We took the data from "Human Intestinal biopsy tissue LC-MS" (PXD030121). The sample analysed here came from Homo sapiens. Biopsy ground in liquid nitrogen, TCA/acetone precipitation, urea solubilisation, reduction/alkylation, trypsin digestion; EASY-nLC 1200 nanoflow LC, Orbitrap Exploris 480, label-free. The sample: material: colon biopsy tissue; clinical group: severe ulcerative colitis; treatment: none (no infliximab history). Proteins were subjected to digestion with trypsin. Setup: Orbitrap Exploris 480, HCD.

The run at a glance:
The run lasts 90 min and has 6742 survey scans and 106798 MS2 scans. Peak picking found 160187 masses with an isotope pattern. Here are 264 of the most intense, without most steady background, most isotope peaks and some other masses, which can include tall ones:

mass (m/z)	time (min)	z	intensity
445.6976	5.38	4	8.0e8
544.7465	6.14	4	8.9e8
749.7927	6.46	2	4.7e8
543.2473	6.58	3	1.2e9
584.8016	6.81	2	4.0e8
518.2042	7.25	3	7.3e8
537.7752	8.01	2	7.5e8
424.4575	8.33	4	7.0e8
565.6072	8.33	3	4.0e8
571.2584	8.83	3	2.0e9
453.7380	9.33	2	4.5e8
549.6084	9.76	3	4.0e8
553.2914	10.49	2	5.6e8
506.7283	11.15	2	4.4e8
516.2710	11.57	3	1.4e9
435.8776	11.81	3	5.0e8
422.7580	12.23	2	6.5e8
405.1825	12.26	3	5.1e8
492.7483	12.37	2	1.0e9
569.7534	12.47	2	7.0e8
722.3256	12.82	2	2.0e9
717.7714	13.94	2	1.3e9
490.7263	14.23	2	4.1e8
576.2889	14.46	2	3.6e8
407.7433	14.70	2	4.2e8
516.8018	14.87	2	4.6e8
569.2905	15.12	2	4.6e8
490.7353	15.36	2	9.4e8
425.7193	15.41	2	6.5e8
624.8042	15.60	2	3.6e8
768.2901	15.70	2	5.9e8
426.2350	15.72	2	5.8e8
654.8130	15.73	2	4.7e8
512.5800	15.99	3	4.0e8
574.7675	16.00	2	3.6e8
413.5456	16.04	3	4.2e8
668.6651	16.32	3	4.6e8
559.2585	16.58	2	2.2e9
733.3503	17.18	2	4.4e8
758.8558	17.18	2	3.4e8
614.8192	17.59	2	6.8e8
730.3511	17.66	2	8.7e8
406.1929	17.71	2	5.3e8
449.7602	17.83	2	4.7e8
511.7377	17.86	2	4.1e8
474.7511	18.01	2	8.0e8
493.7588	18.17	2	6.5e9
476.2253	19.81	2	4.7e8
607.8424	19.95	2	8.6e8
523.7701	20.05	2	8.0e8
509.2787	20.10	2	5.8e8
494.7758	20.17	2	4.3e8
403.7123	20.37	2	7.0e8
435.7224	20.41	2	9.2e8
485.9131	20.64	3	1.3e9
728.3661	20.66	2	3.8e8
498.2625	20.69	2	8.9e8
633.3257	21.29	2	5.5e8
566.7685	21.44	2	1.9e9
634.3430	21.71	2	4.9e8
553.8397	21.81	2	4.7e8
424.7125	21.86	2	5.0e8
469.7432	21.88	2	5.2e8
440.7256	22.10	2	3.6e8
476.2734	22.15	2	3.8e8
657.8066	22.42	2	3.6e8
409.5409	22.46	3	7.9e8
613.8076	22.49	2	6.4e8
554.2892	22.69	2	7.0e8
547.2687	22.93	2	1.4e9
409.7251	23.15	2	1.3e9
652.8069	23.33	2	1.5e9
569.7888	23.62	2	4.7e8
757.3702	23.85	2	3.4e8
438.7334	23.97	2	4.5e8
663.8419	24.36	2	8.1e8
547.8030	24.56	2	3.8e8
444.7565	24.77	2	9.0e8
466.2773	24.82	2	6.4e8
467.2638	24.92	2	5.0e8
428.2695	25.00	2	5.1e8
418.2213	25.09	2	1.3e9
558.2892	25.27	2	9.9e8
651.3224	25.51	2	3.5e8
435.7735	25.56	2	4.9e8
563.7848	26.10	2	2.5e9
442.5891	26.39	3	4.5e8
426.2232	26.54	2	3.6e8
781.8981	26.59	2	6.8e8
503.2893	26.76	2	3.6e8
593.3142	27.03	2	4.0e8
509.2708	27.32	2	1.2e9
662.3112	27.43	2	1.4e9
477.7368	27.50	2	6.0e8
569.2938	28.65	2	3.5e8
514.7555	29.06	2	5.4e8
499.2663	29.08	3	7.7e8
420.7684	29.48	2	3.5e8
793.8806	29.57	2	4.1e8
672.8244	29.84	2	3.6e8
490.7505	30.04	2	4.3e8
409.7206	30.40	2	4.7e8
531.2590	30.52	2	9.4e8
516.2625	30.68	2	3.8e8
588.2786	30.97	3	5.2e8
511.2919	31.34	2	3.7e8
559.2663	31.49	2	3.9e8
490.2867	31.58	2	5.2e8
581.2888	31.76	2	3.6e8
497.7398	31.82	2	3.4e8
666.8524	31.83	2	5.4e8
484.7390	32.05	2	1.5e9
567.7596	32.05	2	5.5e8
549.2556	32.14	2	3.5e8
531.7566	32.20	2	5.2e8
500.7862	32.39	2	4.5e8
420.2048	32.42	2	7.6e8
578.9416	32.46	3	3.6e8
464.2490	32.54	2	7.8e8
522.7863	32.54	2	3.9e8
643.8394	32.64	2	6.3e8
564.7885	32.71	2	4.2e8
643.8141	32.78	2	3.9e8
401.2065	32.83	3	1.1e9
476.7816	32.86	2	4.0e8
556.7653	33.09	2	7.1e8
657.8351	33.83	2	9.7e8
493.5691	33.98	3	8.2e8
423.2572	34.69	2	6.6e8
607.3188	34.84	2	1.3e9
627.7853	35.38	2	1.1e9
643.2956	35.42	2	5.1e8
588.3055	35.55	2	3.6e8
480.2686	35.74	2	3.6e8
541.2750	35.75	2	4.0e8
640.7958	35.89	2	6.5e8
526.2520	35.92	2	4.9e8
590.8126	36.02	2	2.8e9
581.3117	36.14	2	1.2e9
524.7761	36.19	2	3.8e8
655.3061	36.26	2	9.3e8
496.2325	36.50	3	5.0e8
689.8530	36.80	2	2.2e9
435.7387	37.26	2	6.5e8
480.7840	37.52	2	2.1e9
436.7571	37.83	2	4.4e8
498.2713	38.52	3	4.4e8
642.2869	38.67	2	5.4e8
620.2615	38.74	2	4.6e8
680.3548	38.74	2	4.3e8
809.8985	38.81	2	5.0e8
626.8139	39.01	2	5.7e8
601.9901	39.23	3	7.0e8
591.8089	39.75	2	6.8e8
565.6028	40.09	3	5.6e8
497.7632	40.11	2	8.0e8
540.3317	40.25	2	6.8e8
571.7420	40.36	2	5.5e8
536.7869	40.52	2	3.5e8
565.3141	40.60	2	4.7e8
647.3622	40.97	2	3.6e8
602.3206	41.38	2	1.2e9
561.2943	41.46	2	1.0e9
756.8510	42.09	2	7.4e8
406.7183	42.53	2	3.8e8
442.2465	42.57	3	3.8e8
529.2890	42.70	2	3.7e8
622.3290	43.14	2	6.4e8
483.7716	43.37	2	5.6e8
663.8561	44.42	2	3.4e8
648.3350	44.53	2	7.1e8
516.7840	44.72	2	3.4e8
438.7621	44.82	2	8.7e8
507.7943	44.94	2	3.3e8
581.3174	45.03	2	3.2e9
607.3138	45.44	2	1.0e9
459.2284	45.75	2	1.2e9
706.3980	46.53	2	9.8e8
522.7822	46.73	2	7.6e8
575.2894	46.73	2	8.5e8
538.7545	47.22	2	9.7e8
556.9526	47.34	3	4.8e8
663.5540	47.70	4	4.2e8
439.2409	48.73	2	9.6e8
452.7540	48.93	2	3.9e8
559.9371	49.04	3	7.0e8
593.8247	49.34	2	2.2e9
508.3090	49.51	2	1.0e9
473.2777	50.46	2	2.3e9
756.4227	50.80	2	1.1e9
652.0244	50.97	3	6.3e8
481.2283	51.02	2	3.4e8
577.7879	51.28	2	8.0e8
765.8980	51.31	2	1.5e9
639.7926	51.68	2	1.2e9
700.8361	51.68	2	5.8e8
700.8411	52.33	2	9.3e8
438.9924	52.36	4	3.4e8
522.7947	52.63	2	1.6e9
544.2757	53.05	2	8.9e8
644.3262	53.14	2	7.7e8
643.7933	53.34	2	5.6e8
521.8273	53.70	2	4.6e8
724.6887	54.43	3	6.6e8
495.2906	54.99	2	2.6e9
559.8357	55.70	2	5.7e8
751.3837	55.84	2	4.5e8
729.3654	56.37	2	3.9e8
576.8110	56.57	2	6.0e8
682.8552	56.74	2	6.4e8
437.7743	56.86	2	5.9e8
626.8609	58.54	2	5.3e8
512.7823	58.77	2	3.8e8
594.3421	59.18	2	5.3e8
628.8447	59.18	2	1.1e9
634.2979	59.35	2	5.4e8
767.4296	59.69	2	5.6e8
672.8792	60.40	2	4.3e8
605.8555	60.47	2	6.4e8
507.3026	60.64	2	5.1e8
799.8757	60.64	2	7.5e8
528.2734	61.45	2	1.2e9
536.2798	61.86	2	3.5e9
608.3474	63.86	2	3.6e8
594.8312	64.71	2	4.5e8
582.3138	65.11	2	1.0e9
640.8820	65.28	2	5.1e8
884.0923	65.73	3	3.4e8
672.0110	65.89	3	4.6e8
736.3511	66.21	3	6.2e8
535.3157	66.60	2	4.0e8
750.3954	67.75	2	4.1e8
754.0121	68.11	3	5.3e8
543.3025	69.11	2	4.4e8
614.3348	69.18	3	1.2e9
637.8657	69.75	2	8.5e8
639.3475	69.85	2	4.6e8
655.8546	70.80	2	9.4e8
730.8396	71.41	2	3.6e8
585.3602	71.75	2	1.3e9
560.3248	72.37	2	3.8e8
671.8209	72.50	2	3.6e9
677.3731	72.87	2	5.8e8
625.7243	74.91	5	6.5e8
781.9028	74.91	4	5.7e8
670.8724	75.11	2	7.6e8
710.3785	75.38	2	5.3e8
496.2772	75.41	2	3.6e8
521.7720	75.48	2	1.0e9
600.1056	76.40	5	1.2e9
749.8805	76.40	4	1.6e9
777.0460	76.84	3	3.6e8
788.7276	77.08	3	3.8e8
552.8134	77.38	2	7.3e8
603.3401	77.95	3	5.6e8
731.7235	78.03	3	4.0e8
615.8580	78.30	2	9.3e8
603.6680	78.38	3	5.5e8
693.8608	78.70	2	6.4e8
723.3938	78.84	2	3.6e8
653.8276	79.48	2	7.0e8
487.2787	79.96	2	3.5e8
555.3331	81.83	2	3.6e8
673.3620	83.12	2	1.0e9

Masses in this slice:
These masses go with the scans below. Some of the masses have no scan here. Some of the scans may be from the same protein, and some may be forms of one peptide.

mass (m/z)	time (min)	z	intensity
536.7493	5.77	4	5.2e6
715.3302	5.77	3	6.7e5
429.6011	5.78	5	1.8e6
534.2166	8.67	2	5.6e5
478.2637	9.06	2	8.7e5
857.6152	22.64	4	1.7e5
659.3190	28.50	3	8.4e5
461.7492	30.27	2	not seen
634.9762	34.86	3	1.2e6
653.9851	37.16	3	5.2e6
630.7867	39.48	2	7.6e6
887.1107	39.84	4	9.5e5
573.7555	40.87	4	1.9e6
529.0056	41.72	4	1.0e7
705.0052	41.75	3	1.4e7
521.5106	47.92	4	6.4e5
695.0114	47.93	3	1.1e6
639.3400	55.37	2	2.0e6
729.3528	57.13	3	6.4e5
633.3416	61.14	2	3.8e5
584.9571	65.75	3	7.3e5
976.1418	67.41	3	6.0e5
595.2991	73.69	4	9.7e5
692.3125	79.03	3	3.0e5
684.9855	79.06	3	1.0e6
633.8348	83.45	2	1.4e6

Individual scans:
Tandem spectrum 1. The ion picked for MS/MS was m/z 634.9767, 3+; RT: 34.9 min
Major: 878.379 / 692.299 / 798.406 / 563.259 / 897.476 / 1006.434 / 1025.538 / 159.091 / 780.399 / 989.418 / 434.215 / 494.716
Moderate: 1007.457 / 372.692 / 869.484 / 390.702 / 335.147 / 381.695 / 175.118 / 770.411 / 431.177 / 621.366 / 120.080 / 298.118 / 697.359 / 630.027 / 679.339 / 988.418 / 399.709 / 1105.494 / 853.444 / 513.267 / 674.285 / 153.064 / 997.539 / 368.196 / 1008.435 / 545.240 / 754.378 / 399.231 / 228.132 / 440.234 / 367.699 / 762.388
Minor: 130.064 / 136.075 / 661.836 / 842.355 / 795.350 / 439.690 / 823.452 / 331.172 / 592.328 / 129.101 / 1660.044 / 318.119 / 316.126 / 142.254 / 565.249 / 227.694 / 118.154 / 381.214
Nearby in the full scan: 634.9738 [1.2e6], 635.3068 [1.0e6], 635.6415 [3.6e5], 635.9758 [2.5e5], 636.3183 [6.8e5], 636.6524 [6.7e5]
Putative peptide: EIRPNSTVQWEEVC(+57.02)R
Confidence in the match: 99%
Protein: Coagulation factor XIII A chain (F13A1, P00488)
Peak labels: 175.118 [y1]; 335.147 [y2]; 434.215 [y3]; 563.259 [y4]; 692.299 [y5]; 878.379 [y6]; 439.690 [y6^2]; 1006.434 [y7]; 1105.494 [y8]; 399.231 [b3]; 697.359 [b6]; 798.406 [b7]; 399.709 [b7^2]; 897.476 [b8]; 1025.538 [b9]; 513.267 [b9^2]; 318.119 [y2-17]; 545.240 [y4-18]; 674.285 [y5-18]; 431.177 [y6-17^2]; 988.418 [y7-18]; 989.418 [y7-17]; 494.716 [y7-18^2]; 679.339 [b6-18]; 780.399 [b7-18]; 390.702 [b7-18^2]; 440.234 [b8-18^2]; 770.411 [a7]; 869.484 [a8]; 997.539 [a9]; 228.132 [internal-VQ]; 298.118 [internal-WE-18]; 316.126 [internal-WE]; 159.091 [Imm-W]

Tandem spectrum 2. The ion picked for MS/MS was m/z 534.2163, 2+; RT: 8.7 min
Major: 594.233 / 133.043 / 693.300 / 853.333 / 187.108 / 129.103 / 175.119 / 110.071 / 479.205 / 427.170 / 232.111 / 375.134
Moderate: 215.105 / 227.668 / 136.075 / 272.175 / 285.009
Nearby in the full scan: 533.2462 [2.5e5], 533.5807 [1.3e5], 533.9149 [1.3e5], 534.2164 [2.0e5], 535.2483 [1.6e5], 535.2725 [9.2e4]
Putative peptide: DVC(+57.02)VDGSC(+57.02)R
Confidence in the match: 99%
Protein: Papilin (PAPLN, O95428)
Peak labels: 175.119 [y1]; 479.205 [y4]; 594.233 [y5]; 693.300 [y6]; 853.333 [y7]; 427.170 [y7^2]; 215.105 [b2]; 375.134 [b3]; 187.108 [a2]; 133.043 [Imm-C(cam)]

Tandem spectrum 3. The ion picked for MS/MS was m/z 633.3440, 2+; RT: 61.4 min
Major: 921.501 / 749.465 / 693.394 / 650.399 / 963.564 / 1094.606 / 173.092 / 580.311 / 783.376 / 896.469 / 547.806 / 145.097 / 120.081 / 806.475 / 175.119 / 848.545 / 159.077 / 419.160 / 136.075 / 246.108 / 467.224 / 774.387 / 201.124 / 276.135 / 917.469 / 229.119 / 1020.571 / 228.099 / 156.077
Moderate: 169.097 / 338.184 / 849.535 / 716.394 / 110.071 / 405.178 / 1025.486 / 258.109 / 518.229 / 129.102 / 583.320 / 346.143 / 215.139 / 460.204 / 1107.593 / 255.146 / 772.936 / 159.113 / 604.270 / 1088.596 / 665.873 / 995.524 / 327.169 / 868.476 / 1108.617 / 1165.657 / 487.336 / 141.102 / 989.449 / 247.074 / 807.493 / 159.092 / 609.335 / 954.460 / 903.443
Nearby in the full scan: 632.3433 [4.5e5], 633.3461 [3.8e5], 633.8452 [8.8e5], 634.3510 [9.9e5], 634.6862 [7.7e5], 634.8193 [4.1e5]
Putative peptide: TGSVDILLEYR
Confidence in the match: 99%
Protein: Coagulation factor XIII A chain (F13A1, P00488)
Peak labels: 175.119 [y1]; 338.184 [y2]; 467.224 [y3]; 580.311 [y4]; 693.394 [y5]; 806.475 [y6]; 921.501 [y7]; 1020.571 [y8]; 1107.593 [y9]; 159.077 [b2]; 246.108 [b3]; 460.204 [b5]; 228.099 [b3-18]; 327.169 [b4-18]; 136.075 [Imm-Y]

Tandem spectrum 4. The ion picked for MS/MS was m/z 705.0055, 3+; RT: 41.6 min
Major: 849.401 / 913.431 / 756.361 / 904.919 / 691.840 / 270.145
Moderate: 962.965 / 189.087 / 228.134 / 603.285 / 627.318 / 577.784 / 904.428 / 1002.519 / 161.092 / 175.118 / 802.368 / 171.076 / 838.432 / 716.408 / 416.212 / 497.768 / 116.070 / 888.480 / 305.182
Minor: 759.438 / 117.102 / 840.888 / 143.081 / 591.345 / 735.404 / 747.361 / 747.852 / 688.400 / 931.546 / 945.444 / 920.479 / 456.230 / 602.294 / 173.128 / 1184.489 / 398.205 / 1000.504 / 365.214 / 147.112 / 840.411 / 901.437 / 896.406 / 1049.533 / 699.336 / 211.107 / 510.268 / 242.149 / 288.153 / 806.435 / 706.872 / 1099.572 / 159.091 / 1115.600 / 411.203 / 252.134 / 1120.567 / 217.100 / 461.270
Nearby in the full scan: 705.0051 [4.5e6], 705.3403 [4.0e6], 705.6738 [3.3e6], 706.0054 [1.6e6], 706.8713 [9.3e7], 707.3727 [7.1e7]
Putative peptide: STVQWEEVC(+57.02)RPWVSGHR
Confidence in the match: 99%
Protein: Coagulation factor XIII A chain (F13A1, P00488)
Peak labels: 175.118 [y1]; 456.230 [y4]; 838.432 [y7]; 497.768 [y8^2]; 577.784 [y9^2]; 627.318 [y10^2]; 691.840 [y11^2]; 756.361 [y12^2]; 849.401 [y13^2]; 913.431 [y14^2]; 962.965 [y15^2]; 189.087 [b2]; 288.153 [b3]; 416.212 [b4]; 602.294 [b5]; 411.203 [y7-17^2]; 747.361 [y12-18^2]; 747.852 [y12-17^2]; 840.888 [y13-17^2]; 904.428 [y14-18^2]; 904.919 [y14-17^2]; 171.076 [b2-18]; 270.145 [b3-18]; 398.205 [b4-18]; 161.092 [a2]; 699.336 [precursor-17^3]; 228.134 [internal-VQ]; 159.091 [Imm-W]

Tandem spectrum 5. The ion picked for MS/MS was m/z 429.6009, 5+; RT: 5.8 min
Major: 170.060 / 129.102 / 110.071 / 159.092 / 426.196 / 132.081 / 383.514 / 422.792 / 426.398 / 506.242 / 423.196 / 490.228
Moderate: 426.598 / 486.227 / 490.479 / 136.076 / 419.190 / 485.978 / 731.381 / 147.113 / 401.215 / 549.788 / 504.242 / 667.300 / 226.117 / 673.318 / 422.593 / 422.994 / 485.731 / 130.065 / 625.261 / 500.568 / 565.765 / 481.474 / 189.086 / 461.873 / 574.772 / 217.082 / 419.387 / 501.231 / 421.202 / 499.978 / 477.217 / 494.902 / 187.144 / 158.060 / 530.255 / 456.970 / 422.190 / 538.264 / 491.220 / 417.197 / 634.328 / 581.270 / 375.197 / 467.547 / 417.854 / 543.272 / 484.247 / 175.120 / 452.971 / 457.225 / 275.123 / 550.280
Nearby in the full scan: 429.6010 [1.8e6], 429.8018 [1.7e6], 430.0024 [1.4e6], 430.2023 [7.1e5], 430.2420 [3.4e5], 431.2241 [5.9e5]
Putative peptide: WDTNKVDHHTDKYENNK
Confidence in the match: 99%
Protein: Coagulation factor XIII A chain (F13A1, P00488)
Peak labels: 147.113 [y1]; 375.197 [y3]; 504.242 [y4]; 667.300 [y5]; 506.242 [y8^2]; 574.772 [y9^2]; 383.514 [y9^3]; 467.547 [y11^3]; 500.568 [y12^3]; 543.272 [y13^3]; 581.270 [y14^3]; 129.102 [y1-18]; 486.227 [y4-18]; 565.765 [y9-18^2]; 421.202 [b7-18^2]; 426.196 [precursor-17^5]; 110.071 [Imm-H]; 136.076 [Imm-Y]; 159.092 [Imm-W]; 426.398 [precursor-17^5+i]; 426.598 [precursor-17^5+2i]

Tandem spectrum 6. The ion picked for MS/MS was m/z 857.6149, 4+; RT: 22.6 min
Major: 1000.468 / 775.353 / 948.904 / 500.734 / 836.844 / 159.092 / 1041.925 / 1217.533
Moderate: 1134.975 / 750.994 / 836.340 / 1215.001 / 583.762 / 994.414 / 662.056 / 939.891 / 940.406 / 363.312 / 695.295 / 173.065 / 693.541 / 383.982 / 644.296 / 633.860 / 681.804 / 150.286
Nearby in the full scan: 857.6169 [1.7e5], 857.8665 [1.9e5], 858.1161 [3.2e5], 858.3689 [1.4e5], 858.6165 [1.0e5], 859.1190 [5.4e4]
Putative peptide: HSPHGC(+57.02)C(+57.02)PDGHTASLGPQWQGC(+57.02)PGAPC(+57.02)QQSR
Confidence in the match: 60%
Next best: something else, 40%
Protein: Papilin (PAPLN, O95428), if the peptide is right
Peak labels: 775.353 [y6]; 1000.468 [y9]; 500.734 [y9^2]; 1217.533 [y11]; 836.340 [b16^2]; 948.904 [b18^2]; 1041.925 [b19^2]; 939.891 [b18-18^2]; 159.092 [Imm-W]; 836.844 [b16^2+i]

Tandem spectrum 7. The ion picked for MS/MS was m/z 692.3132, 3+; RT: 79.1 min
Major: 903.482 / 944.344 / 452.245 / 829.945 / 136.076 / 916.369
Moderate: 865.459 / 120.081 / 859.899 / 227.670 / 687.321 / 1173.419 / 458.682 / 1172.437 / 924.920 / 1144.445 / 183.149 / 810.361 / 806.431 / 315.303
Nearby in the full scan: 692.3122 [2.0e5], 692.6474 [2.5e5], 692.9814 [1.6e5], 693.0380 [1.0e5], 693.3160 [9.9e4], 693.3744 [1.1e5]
Putative peptide: NNQVMDGYPMPIGQFWR and a sodium ion in place of a proton (+21.982 Da), position not fixed by the fragments
Confidence in the match: 40%
Next best: something else, 60%
Protein: Matrix metalloproteinase-14 (MMP14, P50281), if the peptide is right
Peak labels: 806.431 [y6]; 903.482 [y7]; 452.245 [y7^2]; 810.361 [y13^2]; 859.899 [y14^2]; 944.344 [b8]; 1172.437 [b10]; 1144.445 [a10]; 120.081 [Imm-F]; 136.076 [Imm-Y]

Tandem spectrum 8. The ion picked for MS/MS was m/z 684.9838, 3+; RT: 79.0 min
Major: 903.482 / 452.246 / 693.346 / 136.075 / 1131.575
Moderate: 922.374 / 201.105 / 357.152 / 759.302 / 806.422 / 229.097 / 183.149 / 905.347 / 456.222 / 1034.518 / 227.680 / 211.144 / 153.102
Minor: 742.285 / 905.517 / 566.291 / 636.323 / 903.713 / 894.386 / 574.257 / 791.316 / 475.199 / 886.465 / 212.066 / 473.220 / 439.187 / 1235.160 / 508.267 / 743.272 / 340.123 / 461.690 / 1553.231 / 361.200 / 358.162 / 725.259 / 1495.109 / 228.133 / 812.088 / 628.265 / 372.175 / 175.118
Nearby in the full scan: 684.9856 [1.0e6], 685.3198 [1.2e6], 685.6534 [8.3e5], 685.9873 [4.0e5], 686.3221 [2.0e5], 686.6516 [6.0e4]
Putative peptide: NNQVMDGYPMPIGQFWR
Confidence in the match: 99%
Protein: Matrix metalloproteinase-14 (MMP14, P50281)
Peak labels: 175.118 [y1]; 361.200 [y2]; 508.267 [y3]; 636.323 [y4]; 693.346 [y5]; 806.422 [y6]; 903.482 [y7]; 452.246 [y7^2]; 1034.518 [y8]; 1131.575 [y9]; 566.291 [y9^2]; 229.097 [b2]; 357.152 [b3]; 456.222 [b4]; 759.302 [b7]; 922.374 [b8]; 886.465 [y7-17]; 212.066 [b2-17]; 340.123 [b3-17]; 439.187 [b4-17]; 742.285 [b7-17]; 905.347 [b8-17]; 183.149 [internal-PI-28]; 211.144 [internal-PI]; 228.133 [internal-QV]; 473.220 [internal-NQVM]; 136.075 [Imm-Y]

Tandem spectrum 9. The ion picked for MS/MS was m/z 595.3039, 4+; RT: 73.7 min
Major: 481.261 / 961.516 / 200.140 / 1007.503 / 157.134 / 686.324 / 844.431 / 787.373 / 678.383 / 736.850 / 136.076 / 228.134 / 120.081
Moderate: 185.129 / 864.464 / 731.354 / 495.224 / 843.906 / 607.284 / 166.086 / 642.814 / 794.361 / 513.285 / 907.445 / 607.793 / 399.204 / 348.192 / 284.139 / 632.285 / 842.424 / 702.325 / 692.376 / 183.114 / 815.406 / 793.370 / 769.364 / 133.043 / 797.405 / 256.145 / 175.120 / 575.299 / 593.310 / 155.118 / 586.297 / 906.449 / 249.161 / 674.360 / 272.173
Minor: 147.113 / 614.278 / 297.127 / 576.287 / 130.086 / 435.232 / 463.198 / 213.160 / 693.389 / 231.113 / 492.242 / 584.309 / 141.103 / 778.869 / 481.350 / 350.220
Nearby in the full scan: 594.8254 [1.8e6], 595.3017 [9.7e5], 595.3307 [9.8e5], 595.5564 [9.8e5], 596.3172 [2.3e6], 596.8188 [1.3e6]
Putative peptide: QFGFIVLTTSAGIMDHEEARR
Confidence in the match: 90%
Protein: Small ribosomal subunit protein uS8 (RPS15A, P62244)
Peak labels: 175.120 [y1]; 797.405 [y6]; 399.204 [y6^2]; 607.284 [y10^2]; 642.814 [y11^2]; 686.324 [y12^2]; 736.850 [y13^2]; 787.373 [y14^2]; 843.906 [y15^2]; 593.310 [b5]; 692.376 [b6]; 513.285 [y4-18]; 778.869 [y14-17^2]; 463.198 [b4-17]; 575.299 [b5-18]; 576.287 [b5-17]; 674.360 [b6-18]; 120.081 [Imm-F]

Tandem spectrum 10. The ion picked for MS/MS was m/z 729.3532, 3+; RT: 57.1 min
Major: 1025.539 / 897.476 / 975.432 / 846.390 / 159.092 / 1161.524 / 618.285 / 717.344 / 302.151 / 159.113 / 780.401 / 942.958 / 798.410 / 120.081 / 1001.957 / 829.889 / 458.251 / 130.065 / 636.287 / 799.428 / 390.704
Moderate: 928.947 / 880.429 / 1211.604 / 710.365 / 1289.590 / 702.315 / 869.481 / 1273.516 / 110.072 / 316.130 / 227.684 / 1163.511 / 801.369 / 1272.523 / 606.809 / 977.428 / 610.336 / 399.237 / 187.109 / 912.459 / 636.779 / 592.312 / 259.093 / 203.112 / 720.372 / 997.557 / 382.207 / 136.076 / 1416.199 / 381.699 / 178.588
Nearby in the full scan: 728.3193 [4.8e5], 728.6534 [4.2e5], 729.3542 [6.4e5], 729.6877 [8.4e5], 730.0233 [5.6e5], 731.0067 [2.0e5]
Relative to scan 1, the neutral mass is about 283.13 Da heavier. The peaks in common include scan 1's b3, b7, b8 and b9. Shifted by that mass: that scan's y1 to 458.251 (y3 here), y2 to 618.285 (y4 here), y3 to 717.344 (y5 here), y4 to 846.390 (y6 here), y5 to 975.432 (y7 here).
Putative peptide: EIRPNSTVQWEEVC(+57.02)RPW
Confidence in the match: 99%
Protein: Coagulation factor XIII A chain (F13A1, P00488)
Peak labels: 302.151 [y2]; 458.251 [y3]; 618.285 [y4]; 717.344 [y5]; 846.390 [y6]; 975.432 [y7]; 1161.524 [y8]; 1289.590 [y9]; 399.237 [b3]; 610.336 [b5]; 798.410 [b7]; 897.476 [b8]; 1025.539 [b9]; 1211.604 [b10]; 942.958 [b15^2]; 1272.523 [y9-17]; 636.287 [y9-18^2]; 636.779 [y9-17^2]; 382.207 [b3-17]; 592.312 [b5-18]; 780.401 [b7-18]; 390.704 [b7-18^2]; 869.481 [a8]; 259.093 [internal-EE]; 316.130 [internal-WE]; 159.092 [Imm-W]; 1273.516 [y9-17+i]

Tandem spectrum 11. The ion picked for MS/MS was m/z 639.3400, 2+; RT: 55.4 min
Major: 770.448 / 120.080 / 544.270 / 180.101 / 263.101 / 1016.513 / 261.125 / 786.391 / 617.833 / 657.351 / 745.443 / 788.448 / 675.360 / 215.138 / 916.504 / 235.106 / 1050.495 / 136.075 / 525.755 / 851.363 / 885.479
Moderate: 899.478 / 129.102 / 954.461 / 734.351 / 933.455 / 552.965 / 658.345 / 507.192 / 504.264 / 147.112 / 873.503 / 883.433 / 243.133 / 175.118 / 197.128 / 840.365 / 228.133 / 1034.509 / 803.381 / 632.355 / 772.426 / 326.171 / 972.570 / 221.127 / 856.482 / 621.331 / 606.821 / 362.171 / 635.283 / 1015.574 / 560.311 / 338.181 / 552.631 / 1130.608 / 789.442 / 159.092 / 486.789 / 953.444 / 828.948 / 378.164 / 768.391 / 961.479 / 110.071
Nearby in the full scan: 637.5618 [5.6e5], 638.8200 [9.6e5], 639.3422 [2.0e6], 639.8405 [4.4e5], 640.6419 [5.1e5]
Putative peptide: FDVQLK(+43.01)DLEK
Confidence in the match: 90%
Protein: Small ribosomal subunit protein uS8 (RPS15A, P62244)
Peak labels: 147.112 [y1]; 504.264 [y4]; 675.360 [y5]; 788.448 [y6]; 916.504 [y7]; 1015.574 [y8]; 1130.608 [y9]; 263.101 [b2]; 362.171 [b3]; 129.102 [y1-18]; 657.351 [y5-18]; 899.478 [y7-17]; 235.106 [a2]; 120.080 [Imm-F]

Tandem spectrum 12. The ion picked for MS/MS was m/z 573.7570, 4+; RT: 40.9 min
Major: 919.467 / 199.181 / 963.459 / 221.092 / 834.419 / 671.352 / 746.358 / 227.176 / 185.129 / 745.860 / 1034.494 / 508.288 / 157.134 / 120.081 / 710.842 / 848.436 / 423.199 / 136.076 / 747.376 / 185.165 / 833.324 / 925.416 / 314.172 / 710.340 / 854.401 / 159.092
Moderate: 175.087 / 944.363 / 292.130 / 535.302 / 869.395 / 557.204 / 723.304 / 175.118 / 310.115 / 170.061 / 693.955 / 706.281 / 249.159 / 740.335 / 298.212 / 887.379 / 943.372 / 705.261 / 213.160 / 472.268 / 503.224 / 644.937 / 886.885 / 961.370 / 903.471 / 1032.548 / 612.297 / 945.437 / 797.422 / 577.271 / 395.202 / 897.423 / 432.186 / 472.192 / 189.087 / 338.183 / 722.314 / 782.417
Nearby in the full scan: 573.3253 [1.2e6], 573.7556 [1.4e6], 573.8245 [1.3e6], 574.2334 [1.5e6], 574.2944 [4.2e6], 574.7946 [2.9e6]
Putative peptide: LVFC(+57.02)TIDHEAYPDHMC(+57.02)QR
Confidence in the match: 90%
Protein: Papilin (PAPLN, O95428)
Peak labels: 175.118 [y1]; 943.372 [y7]; 472.192 [y7^2]; 886.885 [y14^2]; 644.937 [y15^3]; 693.955 [y16^3]; 213.160 [b2]; 185.165 [a2]; 120.081 [Imm-F]; 136.076 [Imm-Y]; 887.379 [y14^2+i]
Looks chimeric with: LAEYYGLYR/2 at m/z 574.29, with 185.129 [b2]; 314.172 [b3]; 338.183 [y2]; 508.288 [y4]; 671.352 [y5]; 834.419 [y6]; 963.459 [y7]; 1034.494 [y8]

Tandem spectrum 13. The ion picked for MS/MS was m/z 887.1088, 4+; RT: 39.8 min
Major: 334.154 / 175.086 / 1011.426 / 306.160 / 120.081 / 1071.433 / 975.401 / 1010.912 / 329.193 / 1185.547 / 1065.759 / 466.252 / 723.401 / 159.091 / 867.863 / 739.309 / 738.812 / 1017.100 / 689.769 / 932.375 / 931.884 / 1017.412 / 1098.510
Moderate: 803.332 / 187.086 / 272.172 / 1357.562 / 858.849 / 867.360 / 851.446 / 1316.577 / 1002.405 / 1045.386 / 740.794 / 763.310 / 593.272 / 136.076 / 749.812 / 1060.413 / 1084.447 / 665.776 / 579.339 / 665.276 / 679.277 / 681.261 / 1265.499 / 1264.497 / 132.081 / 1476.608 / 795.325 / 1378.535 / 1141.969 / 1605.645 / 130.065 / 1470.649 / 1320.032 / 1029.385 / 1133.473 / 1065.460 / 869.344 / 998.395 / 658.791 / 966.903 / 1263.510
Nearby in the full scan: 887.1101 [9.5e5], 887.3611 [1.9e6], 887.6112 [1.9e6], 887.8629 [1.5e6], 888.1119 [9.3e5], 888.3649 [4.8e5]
Putative peptide: FWYGGC(+57.02)HGNANNFASEQEC(+57.02)MSSC(+57.02)QGSLHGPR
Confidence in the match: 99%
Protein: Papilin (PAPLN, O95428)
Peak labels: 272.172 [y2]; 329.193 [y3]; 466.252 [y4]; 579.339 [y5]; 723.401 [y7]; 851.446 [y8]; 1098.510 [y10]; 1185.547 [y11]; 593.272 [y11^2]; 1316.577 [y12]; 658.791 [y12^2]; 1476.608 [y13]; 738.812 [y13^2]; 1605.645 [y14]; 803.332 [y14^2]; 867.360 [y15^2]; 931.884 [y16^2]; 975.401 [y17^2]; 1010.912 [y18^2]; 1084.447 [y19^2]; 1071.433 [y29^3]; 1133.473 [y30^3]; 334.154 [b2]; 1264.497 [b11]; 1378.535 [b12]; 689.769 [b12^2]; 763.310 [b13^2]; 858.849 [y15-17^2]; 1002.405 [y18-17^2]; 681.261 [b12-17^2]; 306.160 [a2]; 120.081 [Imm-F]; 136.076 [Imm-Y]; 159.091 [Imm-W]; 739.309 [y13^2+i]; 867.863 [y15^2+i]; 1265.499 [b11+i]

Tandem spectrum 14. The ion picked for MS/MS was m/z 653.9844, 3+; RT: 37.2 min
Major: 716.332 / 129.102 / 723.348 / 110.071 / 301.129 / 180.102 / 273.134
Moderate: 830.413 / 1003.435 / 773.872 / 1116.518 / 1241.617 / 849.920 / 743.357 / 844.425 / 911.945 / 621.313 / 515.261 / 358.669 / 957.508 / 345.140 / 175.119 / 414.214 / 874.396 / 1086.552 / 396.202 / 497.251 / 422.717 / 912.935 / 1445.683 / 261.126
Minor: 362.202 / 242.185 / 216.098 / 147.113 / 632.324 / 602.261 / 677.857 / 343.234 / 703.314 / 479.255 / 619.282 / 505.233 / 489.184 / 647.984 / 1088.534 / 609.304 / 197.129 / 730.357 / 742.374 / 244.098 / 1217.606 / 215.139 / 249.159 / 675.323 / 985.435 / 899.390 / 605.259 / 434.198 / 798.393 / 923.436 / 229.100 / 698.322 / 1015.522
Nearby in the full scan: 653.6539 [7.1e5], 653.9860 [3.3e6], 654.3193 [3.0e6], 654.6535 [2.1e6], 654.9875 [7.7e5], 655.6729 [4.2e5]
Putative peptide: HYITPMMELKPNAGSDR
Confidence in the match: 99%
Protein: Ran-specific GTPase-activating protein (RANBP1, P43487)
Peak labels: 175.119 [y1]; 434.198 [y4]; 505.233 [y5]; 619.282 [y6]; 716.332 [y7]; 358.669 [y7^2]; 844.425 [y8]; 422.717 [y8^2]; 957.508 [y9]; 479.255 [y9^2]; 1086.552 [y10]; 1217.606 [y11]; 609.304 [y11^2]; 1445.683 [y13]; 723.348 [y13^2]; 773.872 [y14^2]; 830.413 [y15^2]; 911.945 [y16^2]; 301.129 [b2]; 414.214 [b3]; 515.261 [b4]; 743.357 [b6]; 874.396 [b7]; 1003.435 [b8]; 1116.518 [b9]; 698.322 [y7-18]; 396.202 [b3-18]; 497.251 [b4-18]; 985.435 [b8-18]; 273.134 [a2]; 647.984 [precursor-18^3]; 197.129 [internal-IT-18]; 215.139 [internal-IT]; 216.098 [internal-AGS]; 229.100 [internal-PM]; 242.185 [internal-LK]; 489.184 [internal-PMME]; 730.357 [internal-PMMELK]; 110.071 [Imm-H]

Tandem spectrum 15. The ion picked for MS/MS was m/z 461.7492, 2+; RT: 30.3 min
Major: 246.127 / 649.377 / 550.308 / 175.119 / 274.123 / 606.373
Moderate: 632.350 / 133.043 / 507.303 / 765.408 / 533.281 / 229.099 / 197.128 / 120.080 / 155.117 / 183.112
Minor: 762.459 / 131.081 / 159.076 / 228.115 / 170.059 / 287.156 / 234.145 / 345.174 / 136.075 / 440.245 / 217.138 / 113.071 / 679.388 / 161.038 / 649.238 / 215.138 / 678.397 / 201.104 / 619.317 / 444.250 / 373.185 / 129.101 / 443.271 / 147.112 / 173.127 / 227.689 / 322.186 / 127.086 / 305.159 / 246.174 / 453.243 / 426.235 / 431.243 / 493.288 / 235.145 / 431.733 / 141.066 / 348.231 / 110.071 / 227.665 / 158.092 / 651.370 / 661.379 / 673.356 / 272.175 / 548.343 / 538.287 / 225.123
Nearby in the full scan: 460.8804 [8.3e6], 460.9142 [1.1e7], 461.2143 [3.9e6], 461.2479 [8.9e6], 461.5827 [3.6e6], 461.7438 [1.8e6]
Putative peptide: C(+57.02)IVGK(+43.01)FR
Confidence in the match: 90%
Protein: Coagulation factor XIII A chain (F13A1, P00488)
Peak labels: 175.119 [y1]; 322.186 [y2]; 493.288 [y3]; 550.308 [y4]; 649.377 [y5]; 762.459 [y6]; 274.123 [b2]; 373.185 [b3]; 158.092 [y1-17]; 305.159 [y2-17]; 533.281 [y4-17]; 632.350 [y5-17]; 133.043 [a1]; 246.127 [a2]; 120.080 [Imm-F]

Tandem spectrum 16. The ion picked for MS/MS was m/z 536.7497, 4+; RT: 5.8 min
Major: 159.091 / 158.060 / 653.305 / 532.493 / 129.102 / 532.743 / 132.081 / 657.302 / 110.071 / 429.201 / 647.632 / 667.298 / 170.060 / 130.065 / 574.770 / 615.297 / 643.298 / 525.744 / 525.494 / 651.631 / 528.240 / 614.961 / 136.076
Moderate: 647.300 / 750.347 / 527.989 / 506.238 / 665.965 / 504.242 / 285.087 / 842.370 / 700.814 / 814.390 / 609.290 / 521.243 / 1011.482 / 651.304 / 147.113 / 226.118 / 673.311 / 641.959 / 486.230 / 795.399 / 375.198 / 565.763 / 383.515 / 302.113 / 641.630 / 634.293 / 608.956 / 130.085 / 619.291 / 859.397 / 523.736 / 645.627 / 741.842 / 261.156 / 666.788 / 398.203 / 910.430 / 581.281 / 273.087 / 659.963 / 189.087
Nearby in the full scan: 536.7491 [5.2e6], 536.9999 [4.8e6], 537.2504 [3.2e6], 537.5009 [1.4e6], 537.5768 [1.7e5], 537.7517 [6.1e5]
The same neutral mass as scan 5, in a different charge state and at about the same time. Recurring here: that scan's y1, y3, y4, y5, y8^2, y9^2, y9^3 and y14^3.
Putative peptide: WDTNKVDHHTDKYENNK
Confidence in the match: 99%
Protein: Coagulation factor XIII A chain (F13A1, P00488)
Peak labels: 147.113 [y1]; 261.156 [y2]; 375.198 [y3]; 504.242 [y4]; 667.298 [y5]; 795.399 [y6]; 398.203 [y6^2]; 910.430 [y7]; 1011.482 [y8]; 506.238 [y8^2]; 574.770 [y9^2]; 383.515 [y9^3]; 643.298 [y10^2]; 429.201 [y10^3]; 700.814 [y11^2]; 750.347 [y12^2]; 814.390 [y13^2]; 581.281 [y14^3]; 614.961 [y15^3]; 653.305 [y16^3]; 302.113 [b2]; 859.397 [b7]; 129.102 [y1-18]; 130.085 [y1-17]; 486.230 [y4-18]; 565.763 [y9-18^2]; 634.293 [y10-18^2]; 741.842 [y12-17^2]; 842.370 [b7-17]; 666.788 [b11-17^2]; 532.493 [precursor-17^4]; 110.071 [Imm-H]; 136.076 [Imm-Y]; 159.091 [Imm-W]; 532.743 [precursor-17^4+i]; 615.297 [y15^3+i]

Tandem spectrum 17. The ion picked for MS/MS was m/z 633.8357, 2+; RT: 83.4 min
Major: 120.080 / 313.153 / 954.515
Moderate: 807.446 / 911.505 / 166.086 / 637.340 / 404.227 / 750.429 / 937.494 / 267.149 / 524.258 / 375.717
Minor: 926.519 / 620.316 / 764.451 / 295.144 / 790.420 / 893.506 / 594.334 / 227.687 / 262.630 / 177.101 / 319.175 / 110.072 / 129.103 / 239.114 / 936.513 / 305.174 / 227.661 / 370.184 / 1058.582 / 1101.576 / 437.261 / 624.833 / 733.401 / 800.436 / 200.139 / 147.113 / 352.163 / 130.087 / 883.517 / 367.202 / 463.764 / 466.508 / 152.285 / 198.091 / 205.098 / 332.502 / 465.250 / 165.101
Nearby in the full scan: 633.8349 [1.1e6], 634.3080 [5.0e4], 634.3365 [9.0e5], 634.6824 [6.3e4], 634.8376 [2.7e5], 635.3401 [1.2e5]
Putative peptide: HTGGK(+43.01)ILGFFF
Confidence in the match: 90%
Protein: Small ribosomal subunit protein uS8 (RPS15A, P62244)
Peak labels: 166.086 [y1]; 313.153 [y2]; 239.114 [b2]; 524.258 [b5]; 262.630 [b5^2]; 637.340 [b6]; 319.175 [b6^2]; 750.429 [b7]; 375.717 [b7^2]; 807.446 [b8]; 404.227 [b8^2]; 954.515 [b9]; 1101.576 [b10]; 295.144 [y2-18]; 620.316 [b6-17]; 733.401 [b7-17]; 367.202 [b7-17^2]; 790.420 [b8-17]; 936.513 [b9-18]; 937.494 [b9-17]; 926.519 [a9]; 624.833 [precursor-18^2]; 177.101 [internal-GF-28]; 205.098 [internal-GF]; 352.163 [internal-GFF]; 465.250 [internal-LGFF]; 110.072 [Imm-H]; 120.080 [Imm-F]

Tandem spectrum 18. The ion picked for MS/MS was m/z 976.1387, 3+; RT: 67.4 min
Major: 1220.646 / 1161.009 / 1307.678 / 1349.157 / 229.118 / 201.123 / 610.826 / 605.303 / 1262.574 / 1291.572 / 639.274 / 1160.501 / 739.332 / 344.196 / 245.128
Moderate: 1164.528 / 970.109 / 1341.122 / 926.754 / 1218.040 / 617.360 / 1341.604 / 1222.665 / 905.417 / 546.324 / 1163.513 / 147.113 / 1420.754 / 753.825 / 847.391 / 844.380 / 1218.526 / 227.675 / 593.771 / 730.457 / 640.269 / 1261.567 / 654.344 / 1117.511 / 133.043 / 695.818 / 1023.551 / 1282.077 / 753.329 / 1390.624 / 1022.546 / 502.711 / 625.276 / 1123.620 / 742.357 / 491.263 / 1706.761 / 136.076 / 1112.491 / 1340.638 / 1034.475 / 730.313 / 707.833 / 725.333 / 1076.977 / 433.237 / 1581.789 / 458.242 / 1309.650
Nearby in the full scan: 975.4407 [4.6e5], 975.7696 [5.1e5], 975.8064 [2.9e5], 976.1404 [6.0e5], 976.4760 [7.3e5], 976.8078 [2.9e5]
Putative peptide: VEPSDRYPQC(+57.02)LC(+57.02)LSPTYELALQTGK isolated at M+1
Confidence in the match: 85%
Next best: something else, 15%
Protein: ATP-dependent RNA helicase DDX19A (DDX19A, Q9NUU7)
Peak labels: 147.113 [y1]; 433.237 [y4]; 546.324 [y5]; 617.360 [y6]; 1022.546 [y9]; 1220.646 [y11]; 610.826 [y11^2]; 1307.678 [y12]; 654.344 [y12^2]; 1420.754 [y13]; 1349.157 [y23^2]; 229.118 [b2]; 847.391 [b7]; 753.329 [b12^2]; 1340.638 [y23-17^2]; 844.380 [b14-18^2]; 201.123 [a2]; 133.043 [Imm-C(cam)]; 136.076 [Imm-Y]; 753.825 [b12^2+i]; 1023.551 [y9+i]

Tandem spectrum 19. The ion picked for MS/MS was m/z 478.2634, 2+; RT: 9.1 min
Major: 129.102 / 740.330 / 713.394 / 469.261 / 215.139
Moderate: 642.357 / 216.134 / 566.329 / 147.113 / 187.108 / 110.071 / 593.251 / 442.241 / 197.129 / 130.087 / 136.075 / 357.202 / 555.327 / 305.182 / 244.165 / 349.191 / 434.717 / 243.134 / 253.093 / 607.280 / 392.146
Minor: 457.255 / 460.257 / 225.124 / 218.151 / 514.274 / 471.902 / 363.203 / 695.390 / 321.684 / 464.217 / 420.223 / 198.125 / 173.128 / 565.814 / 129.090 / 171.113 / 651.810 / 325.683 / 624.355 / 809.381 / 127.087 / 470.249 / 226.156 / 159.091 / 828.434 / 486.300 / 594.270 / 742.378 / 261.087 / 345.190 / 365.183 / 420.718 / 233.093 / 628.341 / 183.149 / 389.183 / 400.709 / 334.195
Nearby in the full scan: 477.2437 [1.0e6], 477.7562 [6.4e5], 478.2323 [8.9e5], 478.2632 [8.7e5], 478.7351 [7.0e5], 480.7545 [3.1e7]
Putative peptide: ELASLHGTK
Confidence in the match: 99%
Protein: Carboxypeptidase B (CPB1, P15086)
Peak labels: 147.113 [y1]; 305.182 [y3]; 442.241 [y4]; 555.327 [y5]; 642.357 [y6]; 321.684 [y6^2]; 713.394 [y7]; 357.202 [y7^2]; 243.134 [b2]; 129.102 [y1-18]; 130.087 [y1-17]; 695.390 [y7-18]; 225.124 [b2-18]; 215.139 [a2]; 469.261 [precursor-18^2]; 110.071 [Imm-H]
Looks chimeric with: SKFEDMAK/2 at m/z 478.23, with 216.134 [b2]; 218.151 [y2]; 349.191 [y3]; 363.203 [b3]; 464.217 [y4]; 740.330 [y6]

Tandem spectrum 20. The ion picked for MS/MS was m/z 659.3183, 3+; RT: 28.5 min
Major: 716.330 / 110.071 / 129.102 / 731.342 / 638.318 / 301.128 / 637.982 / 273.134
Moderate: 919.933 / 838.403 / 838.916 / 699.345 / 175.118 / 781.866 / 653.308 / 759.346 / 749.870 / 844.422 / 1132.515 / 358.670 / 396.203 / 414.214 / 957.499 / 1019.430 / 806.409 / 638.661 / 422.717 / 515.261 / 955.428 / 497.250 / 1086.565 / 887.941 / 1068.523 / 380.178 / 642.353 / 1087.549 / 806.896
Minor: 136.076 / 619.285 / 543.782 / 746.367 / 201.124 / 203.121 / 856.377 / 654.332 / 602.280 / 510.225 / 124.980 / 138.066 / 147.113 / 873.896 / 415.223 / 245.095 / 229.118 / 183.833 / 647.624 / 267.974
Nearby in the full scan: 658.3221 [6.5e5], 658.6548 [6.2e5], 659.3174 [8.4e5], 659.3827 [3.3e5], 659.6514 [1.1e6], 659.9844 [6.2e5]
Compared with scan 14, this peptide measures about 16.00 Da heavier. Shared peaks include scan 14's y1, y6, y7, y7^2, y8, y8^2, y9 and y10. Moved by the same mass, divided by the ion's charge: scan 14's b6 to 759.346, b8 to 1019.430, b9 to 1132.515, y13^2 to 731.342, y14^2 to 781.866.
Putative peptide: HYITPM(+15.99)MELKPNAGSDR
Confidence in the match: 60%
Next best: HYITP(+15.99)MMELKPNAGSDR, 35%
These differ only in where the modification sits.
Protein: Ran-specific GTPase-activating protein (RANBP1, P43487)
Peak labels for the leading candidate: 175.118 [y1]; 619.285 [y6]; 716.330 [y7]; 358.670 [y7^2]; 844.422 [y8]; 422.717 [y8^2]; 957.499 [y9]; 1086.565 [y10]; 543.782 [y10^2]; 731.342 [y13^2]; 781.866 [y14^2]; 838.403 [y15^2]; 919.933 [y16^2]; 301.128 [b2]; 414.214 [b3]; 515.261 [b4]; 759.346 [b6]; 380.178 [b6^2]; 1019.430 [b8]; 510.225 [b8^2]; 1132.515 [b9]; 699.345 [y13-64^2]; 749.870 [y14-64^2]; 806.409 [y15-64^2]; 887.941 [y16-64^2]; 396.203 [b3-18]; 497.250 [b4-18]; 955.428 [b8-64]; 1068.523 [b9-64]; 273.134 [a2]; 637.982 [precursor-64^3]; 653.308 [precursor-18^3]; 245.095 [internal-PM(+15.99)]; 110.071 [Imm-H]; 136.076 [Imm-Y]; 638.318 [precursor-64^3+i]

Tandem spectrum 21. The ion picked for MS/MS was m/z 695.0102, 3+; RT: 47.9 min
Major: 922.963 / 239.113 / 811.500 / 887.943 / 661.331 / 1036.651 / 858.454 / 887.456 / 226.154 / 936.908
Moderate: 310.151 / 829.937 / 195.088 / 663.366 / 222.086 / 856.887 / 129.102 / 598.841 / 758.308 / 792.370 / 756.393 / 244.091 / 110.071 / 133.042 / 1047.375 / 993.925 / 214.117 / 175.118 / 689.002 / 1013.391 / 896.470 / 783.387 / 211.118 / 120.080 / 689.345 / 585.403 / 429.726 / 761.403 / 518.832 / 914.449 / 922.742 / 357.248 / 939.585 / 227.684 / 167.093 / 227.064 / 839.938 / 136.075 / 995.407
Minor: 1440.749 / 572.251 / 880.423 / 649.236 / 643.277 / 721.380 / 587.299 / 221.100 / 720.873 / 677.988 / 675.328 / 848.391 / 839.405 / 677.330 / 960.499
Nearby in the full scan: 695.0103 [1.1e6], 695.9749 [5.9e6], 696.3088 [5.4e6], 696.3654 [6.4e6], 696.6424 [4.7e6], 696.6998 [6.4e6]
Putative peptide: THADFADEC(+57.02)PKPELLAIR
Confidence in the match: 99%
Protein: Ran-specific GTPase-activating protein (RANBP1, P43487)
Peak labels: 175.118 [y1]; 585.403 [y5]; 811.500 [y7]; 939.585 [y8]; 1036.651 [y9]; 518.832 [y9^2]; 598.841 [y10^2]; 663.366 [y11^2]; 1440.749 [y12]; 720.873 [y12^2]; 756.393 [y13^2]; 829.937 [y14^2]; 887.456 [y15^2]; 922.963 [y16^2]; 661.331 [y17^3]; 239.113 [b2]; 310.151 [b3]; 572.251 [b5]; 643.277 [b6]; 758.308 [b7]; 1047.375 [b9]; 914.449 [y16-17^2]; 221.100 [b2-18]; 211.118 [a2]; 689.002 [precursor-18^3]; 689.345 [precursor-17^3]; 226.154 [internal-PK]; 110.071 [Imm-H]; 120.080 [Imm-F]; 133.042 [Imm-C(cam)]; 721.380 [y12^2+i]

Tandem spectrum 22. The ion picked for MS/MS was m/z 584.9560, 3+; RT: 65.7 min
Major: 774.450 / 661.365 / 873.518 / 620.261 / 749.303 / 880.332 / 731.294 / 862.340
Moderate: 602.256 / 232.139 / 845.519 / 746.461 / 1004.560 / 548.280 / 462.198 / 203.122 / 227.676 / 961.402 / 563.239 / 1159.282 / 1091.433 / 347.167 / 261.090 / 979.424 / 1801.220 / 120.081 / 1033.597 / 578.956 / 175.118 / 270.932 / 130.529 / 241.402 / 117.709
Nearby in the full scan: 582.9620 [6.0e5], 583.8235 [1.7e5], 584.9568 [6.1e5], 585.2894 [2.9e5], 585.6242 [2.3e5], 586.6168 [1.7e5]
Putative peptide: RDYLLLVMEGTDDGR
Confidence in the match: 99%
Protein: Adipocyte plasma membrane-associated protein (APMAP, Q9HDC9)
Peak labels: 175.118 [y1]; 232.139 [y2]; 347.167 [y3]; 462.198 [y4]; 563.239 [y5]; 620.261 [y6]; 749.303 [y7]; 880.332 [y8]; 979.424 [y9]; 548.280 [b4]; 661.365 [b5]; 774.450 [b6]; 873.518 [b7]; 1004.560 [b8]; 602.256 [y6-18]; 731.294 [y7-18]; 862.340 [y8-18]; 961.402 [y9-18]; 845.519 [a7]; 578.956 [precursor-18^3]; 261.090 [internal-ME]

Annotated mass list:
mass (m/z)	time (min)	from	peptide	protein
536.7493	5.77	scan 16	WDTNKVDHHTDKYENNK	F13A1
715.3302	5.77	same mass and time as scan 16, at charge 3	WDTNKVDHHTDKYENNK	F13A1
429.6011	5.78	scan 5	WDTNKVDHHTDKYENNK	F13A1
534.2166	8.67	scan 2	DVC(+57.02)VDGSC(+57.02)R	PAPLN
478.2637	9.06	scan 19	ELASLHGTK	CPB1
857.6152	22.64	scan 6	HSPHGC(+57.02)C(+57.02)PDGHTASLGPQWQGC(+57.02)PGAPC(+57.02)QQSR (uncertain)	PAPLN, if the peptide is right
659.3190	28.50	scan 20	HYITPM(+15.99)MELKPNAGSDR (site uncertain)	RANBP1
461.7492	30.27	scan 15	C(+57.02)IVGK(+43.01)FR	F13A1
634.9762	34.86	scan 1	EIRPNSTVQWEEVC(+57.02)R	F13A1
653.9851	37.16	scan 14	HYITPMMELKPNAGSDR	RANBP1
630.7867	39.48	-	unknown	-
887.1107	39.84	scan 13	FWYGGC(+57.02)HGNANNFASEQEC(+57.02)MSSC(+57.02)QGSLHGPR	PAPLN
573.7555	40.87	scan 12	LVFC(+57.02)TIDHEAYPDHMC(+57.02)QR	PAPLN
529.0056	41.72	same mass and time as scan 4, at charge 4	STVQWEEVC(+57.02)RPWVSGHR	F13A1
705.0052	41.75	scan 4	STVQWEEVC(+57.02)RPWVSGHR	F13A1
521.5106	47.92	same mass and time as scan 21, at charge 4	THADFADEC(+57.02)PKPELLAIR	RANBP1
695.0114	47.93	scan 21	THADFADEC(+57.02)PKPELLAIR	RANBP1
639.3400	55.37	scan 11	FDVQLK(+43.01)DLEK	RPS15A
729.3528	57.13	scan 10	EIRPNSTVQWEEVC(+57.02)RPW	F13A1
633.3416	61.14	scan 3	TGSVDILLEYR	F13A1
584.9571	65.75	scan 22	RDYLLLVMEGTDDGR	APMAP
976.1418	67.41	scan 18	VEPSDRYPQC(+57.02)LC(+57.02)LSPTYELALQTGK isolated at M+1	DDX19A
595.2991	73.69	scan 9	QFGFIVLTTSAGIMDHEEARR	RPS15A
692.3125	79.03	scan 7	NNQVMDGYPMPIGQFWR + a sodium ion in place of a proton (+21.982 Da) (site open) (only a guess)	MMP14, if the peptide is right
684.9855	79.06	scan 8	NNQVMDGYPMPIGQFWR	MMP14
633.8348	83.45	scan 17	HTGGK(+43.01)ILGFFF	RPS15A

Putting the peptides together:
- Scans 1, 3, 4, 5, 10, 15 and 16: 6 peptides of Coagulation factor XIII A chain (F13A1, P00488). These scans cover residues 58-74, 153-159, 294-304 and 683-704 of its 732 residues.
- Scans 2, 12 and 13: 3 peptides of Papilin (PAPLN, O95428). These scans cover residues 147-155, 328-345 and 782-812 of its 1278 residues. Scan 6 may belong here too.
- Scans 9, 11 and 17: 3 peptides of Small ribosomal subunit protein uS8 (RPS15A, P62244). These scans cover residues 79-88, 98-118 and 120-130 of its 130 residues.
- Scans 14, 20 and 21: 2 peptides of Ran-specific GTPase-activating protein (RANBP1, P43487). These scans cover residues 102-118 and 124-141 of its 201 residues.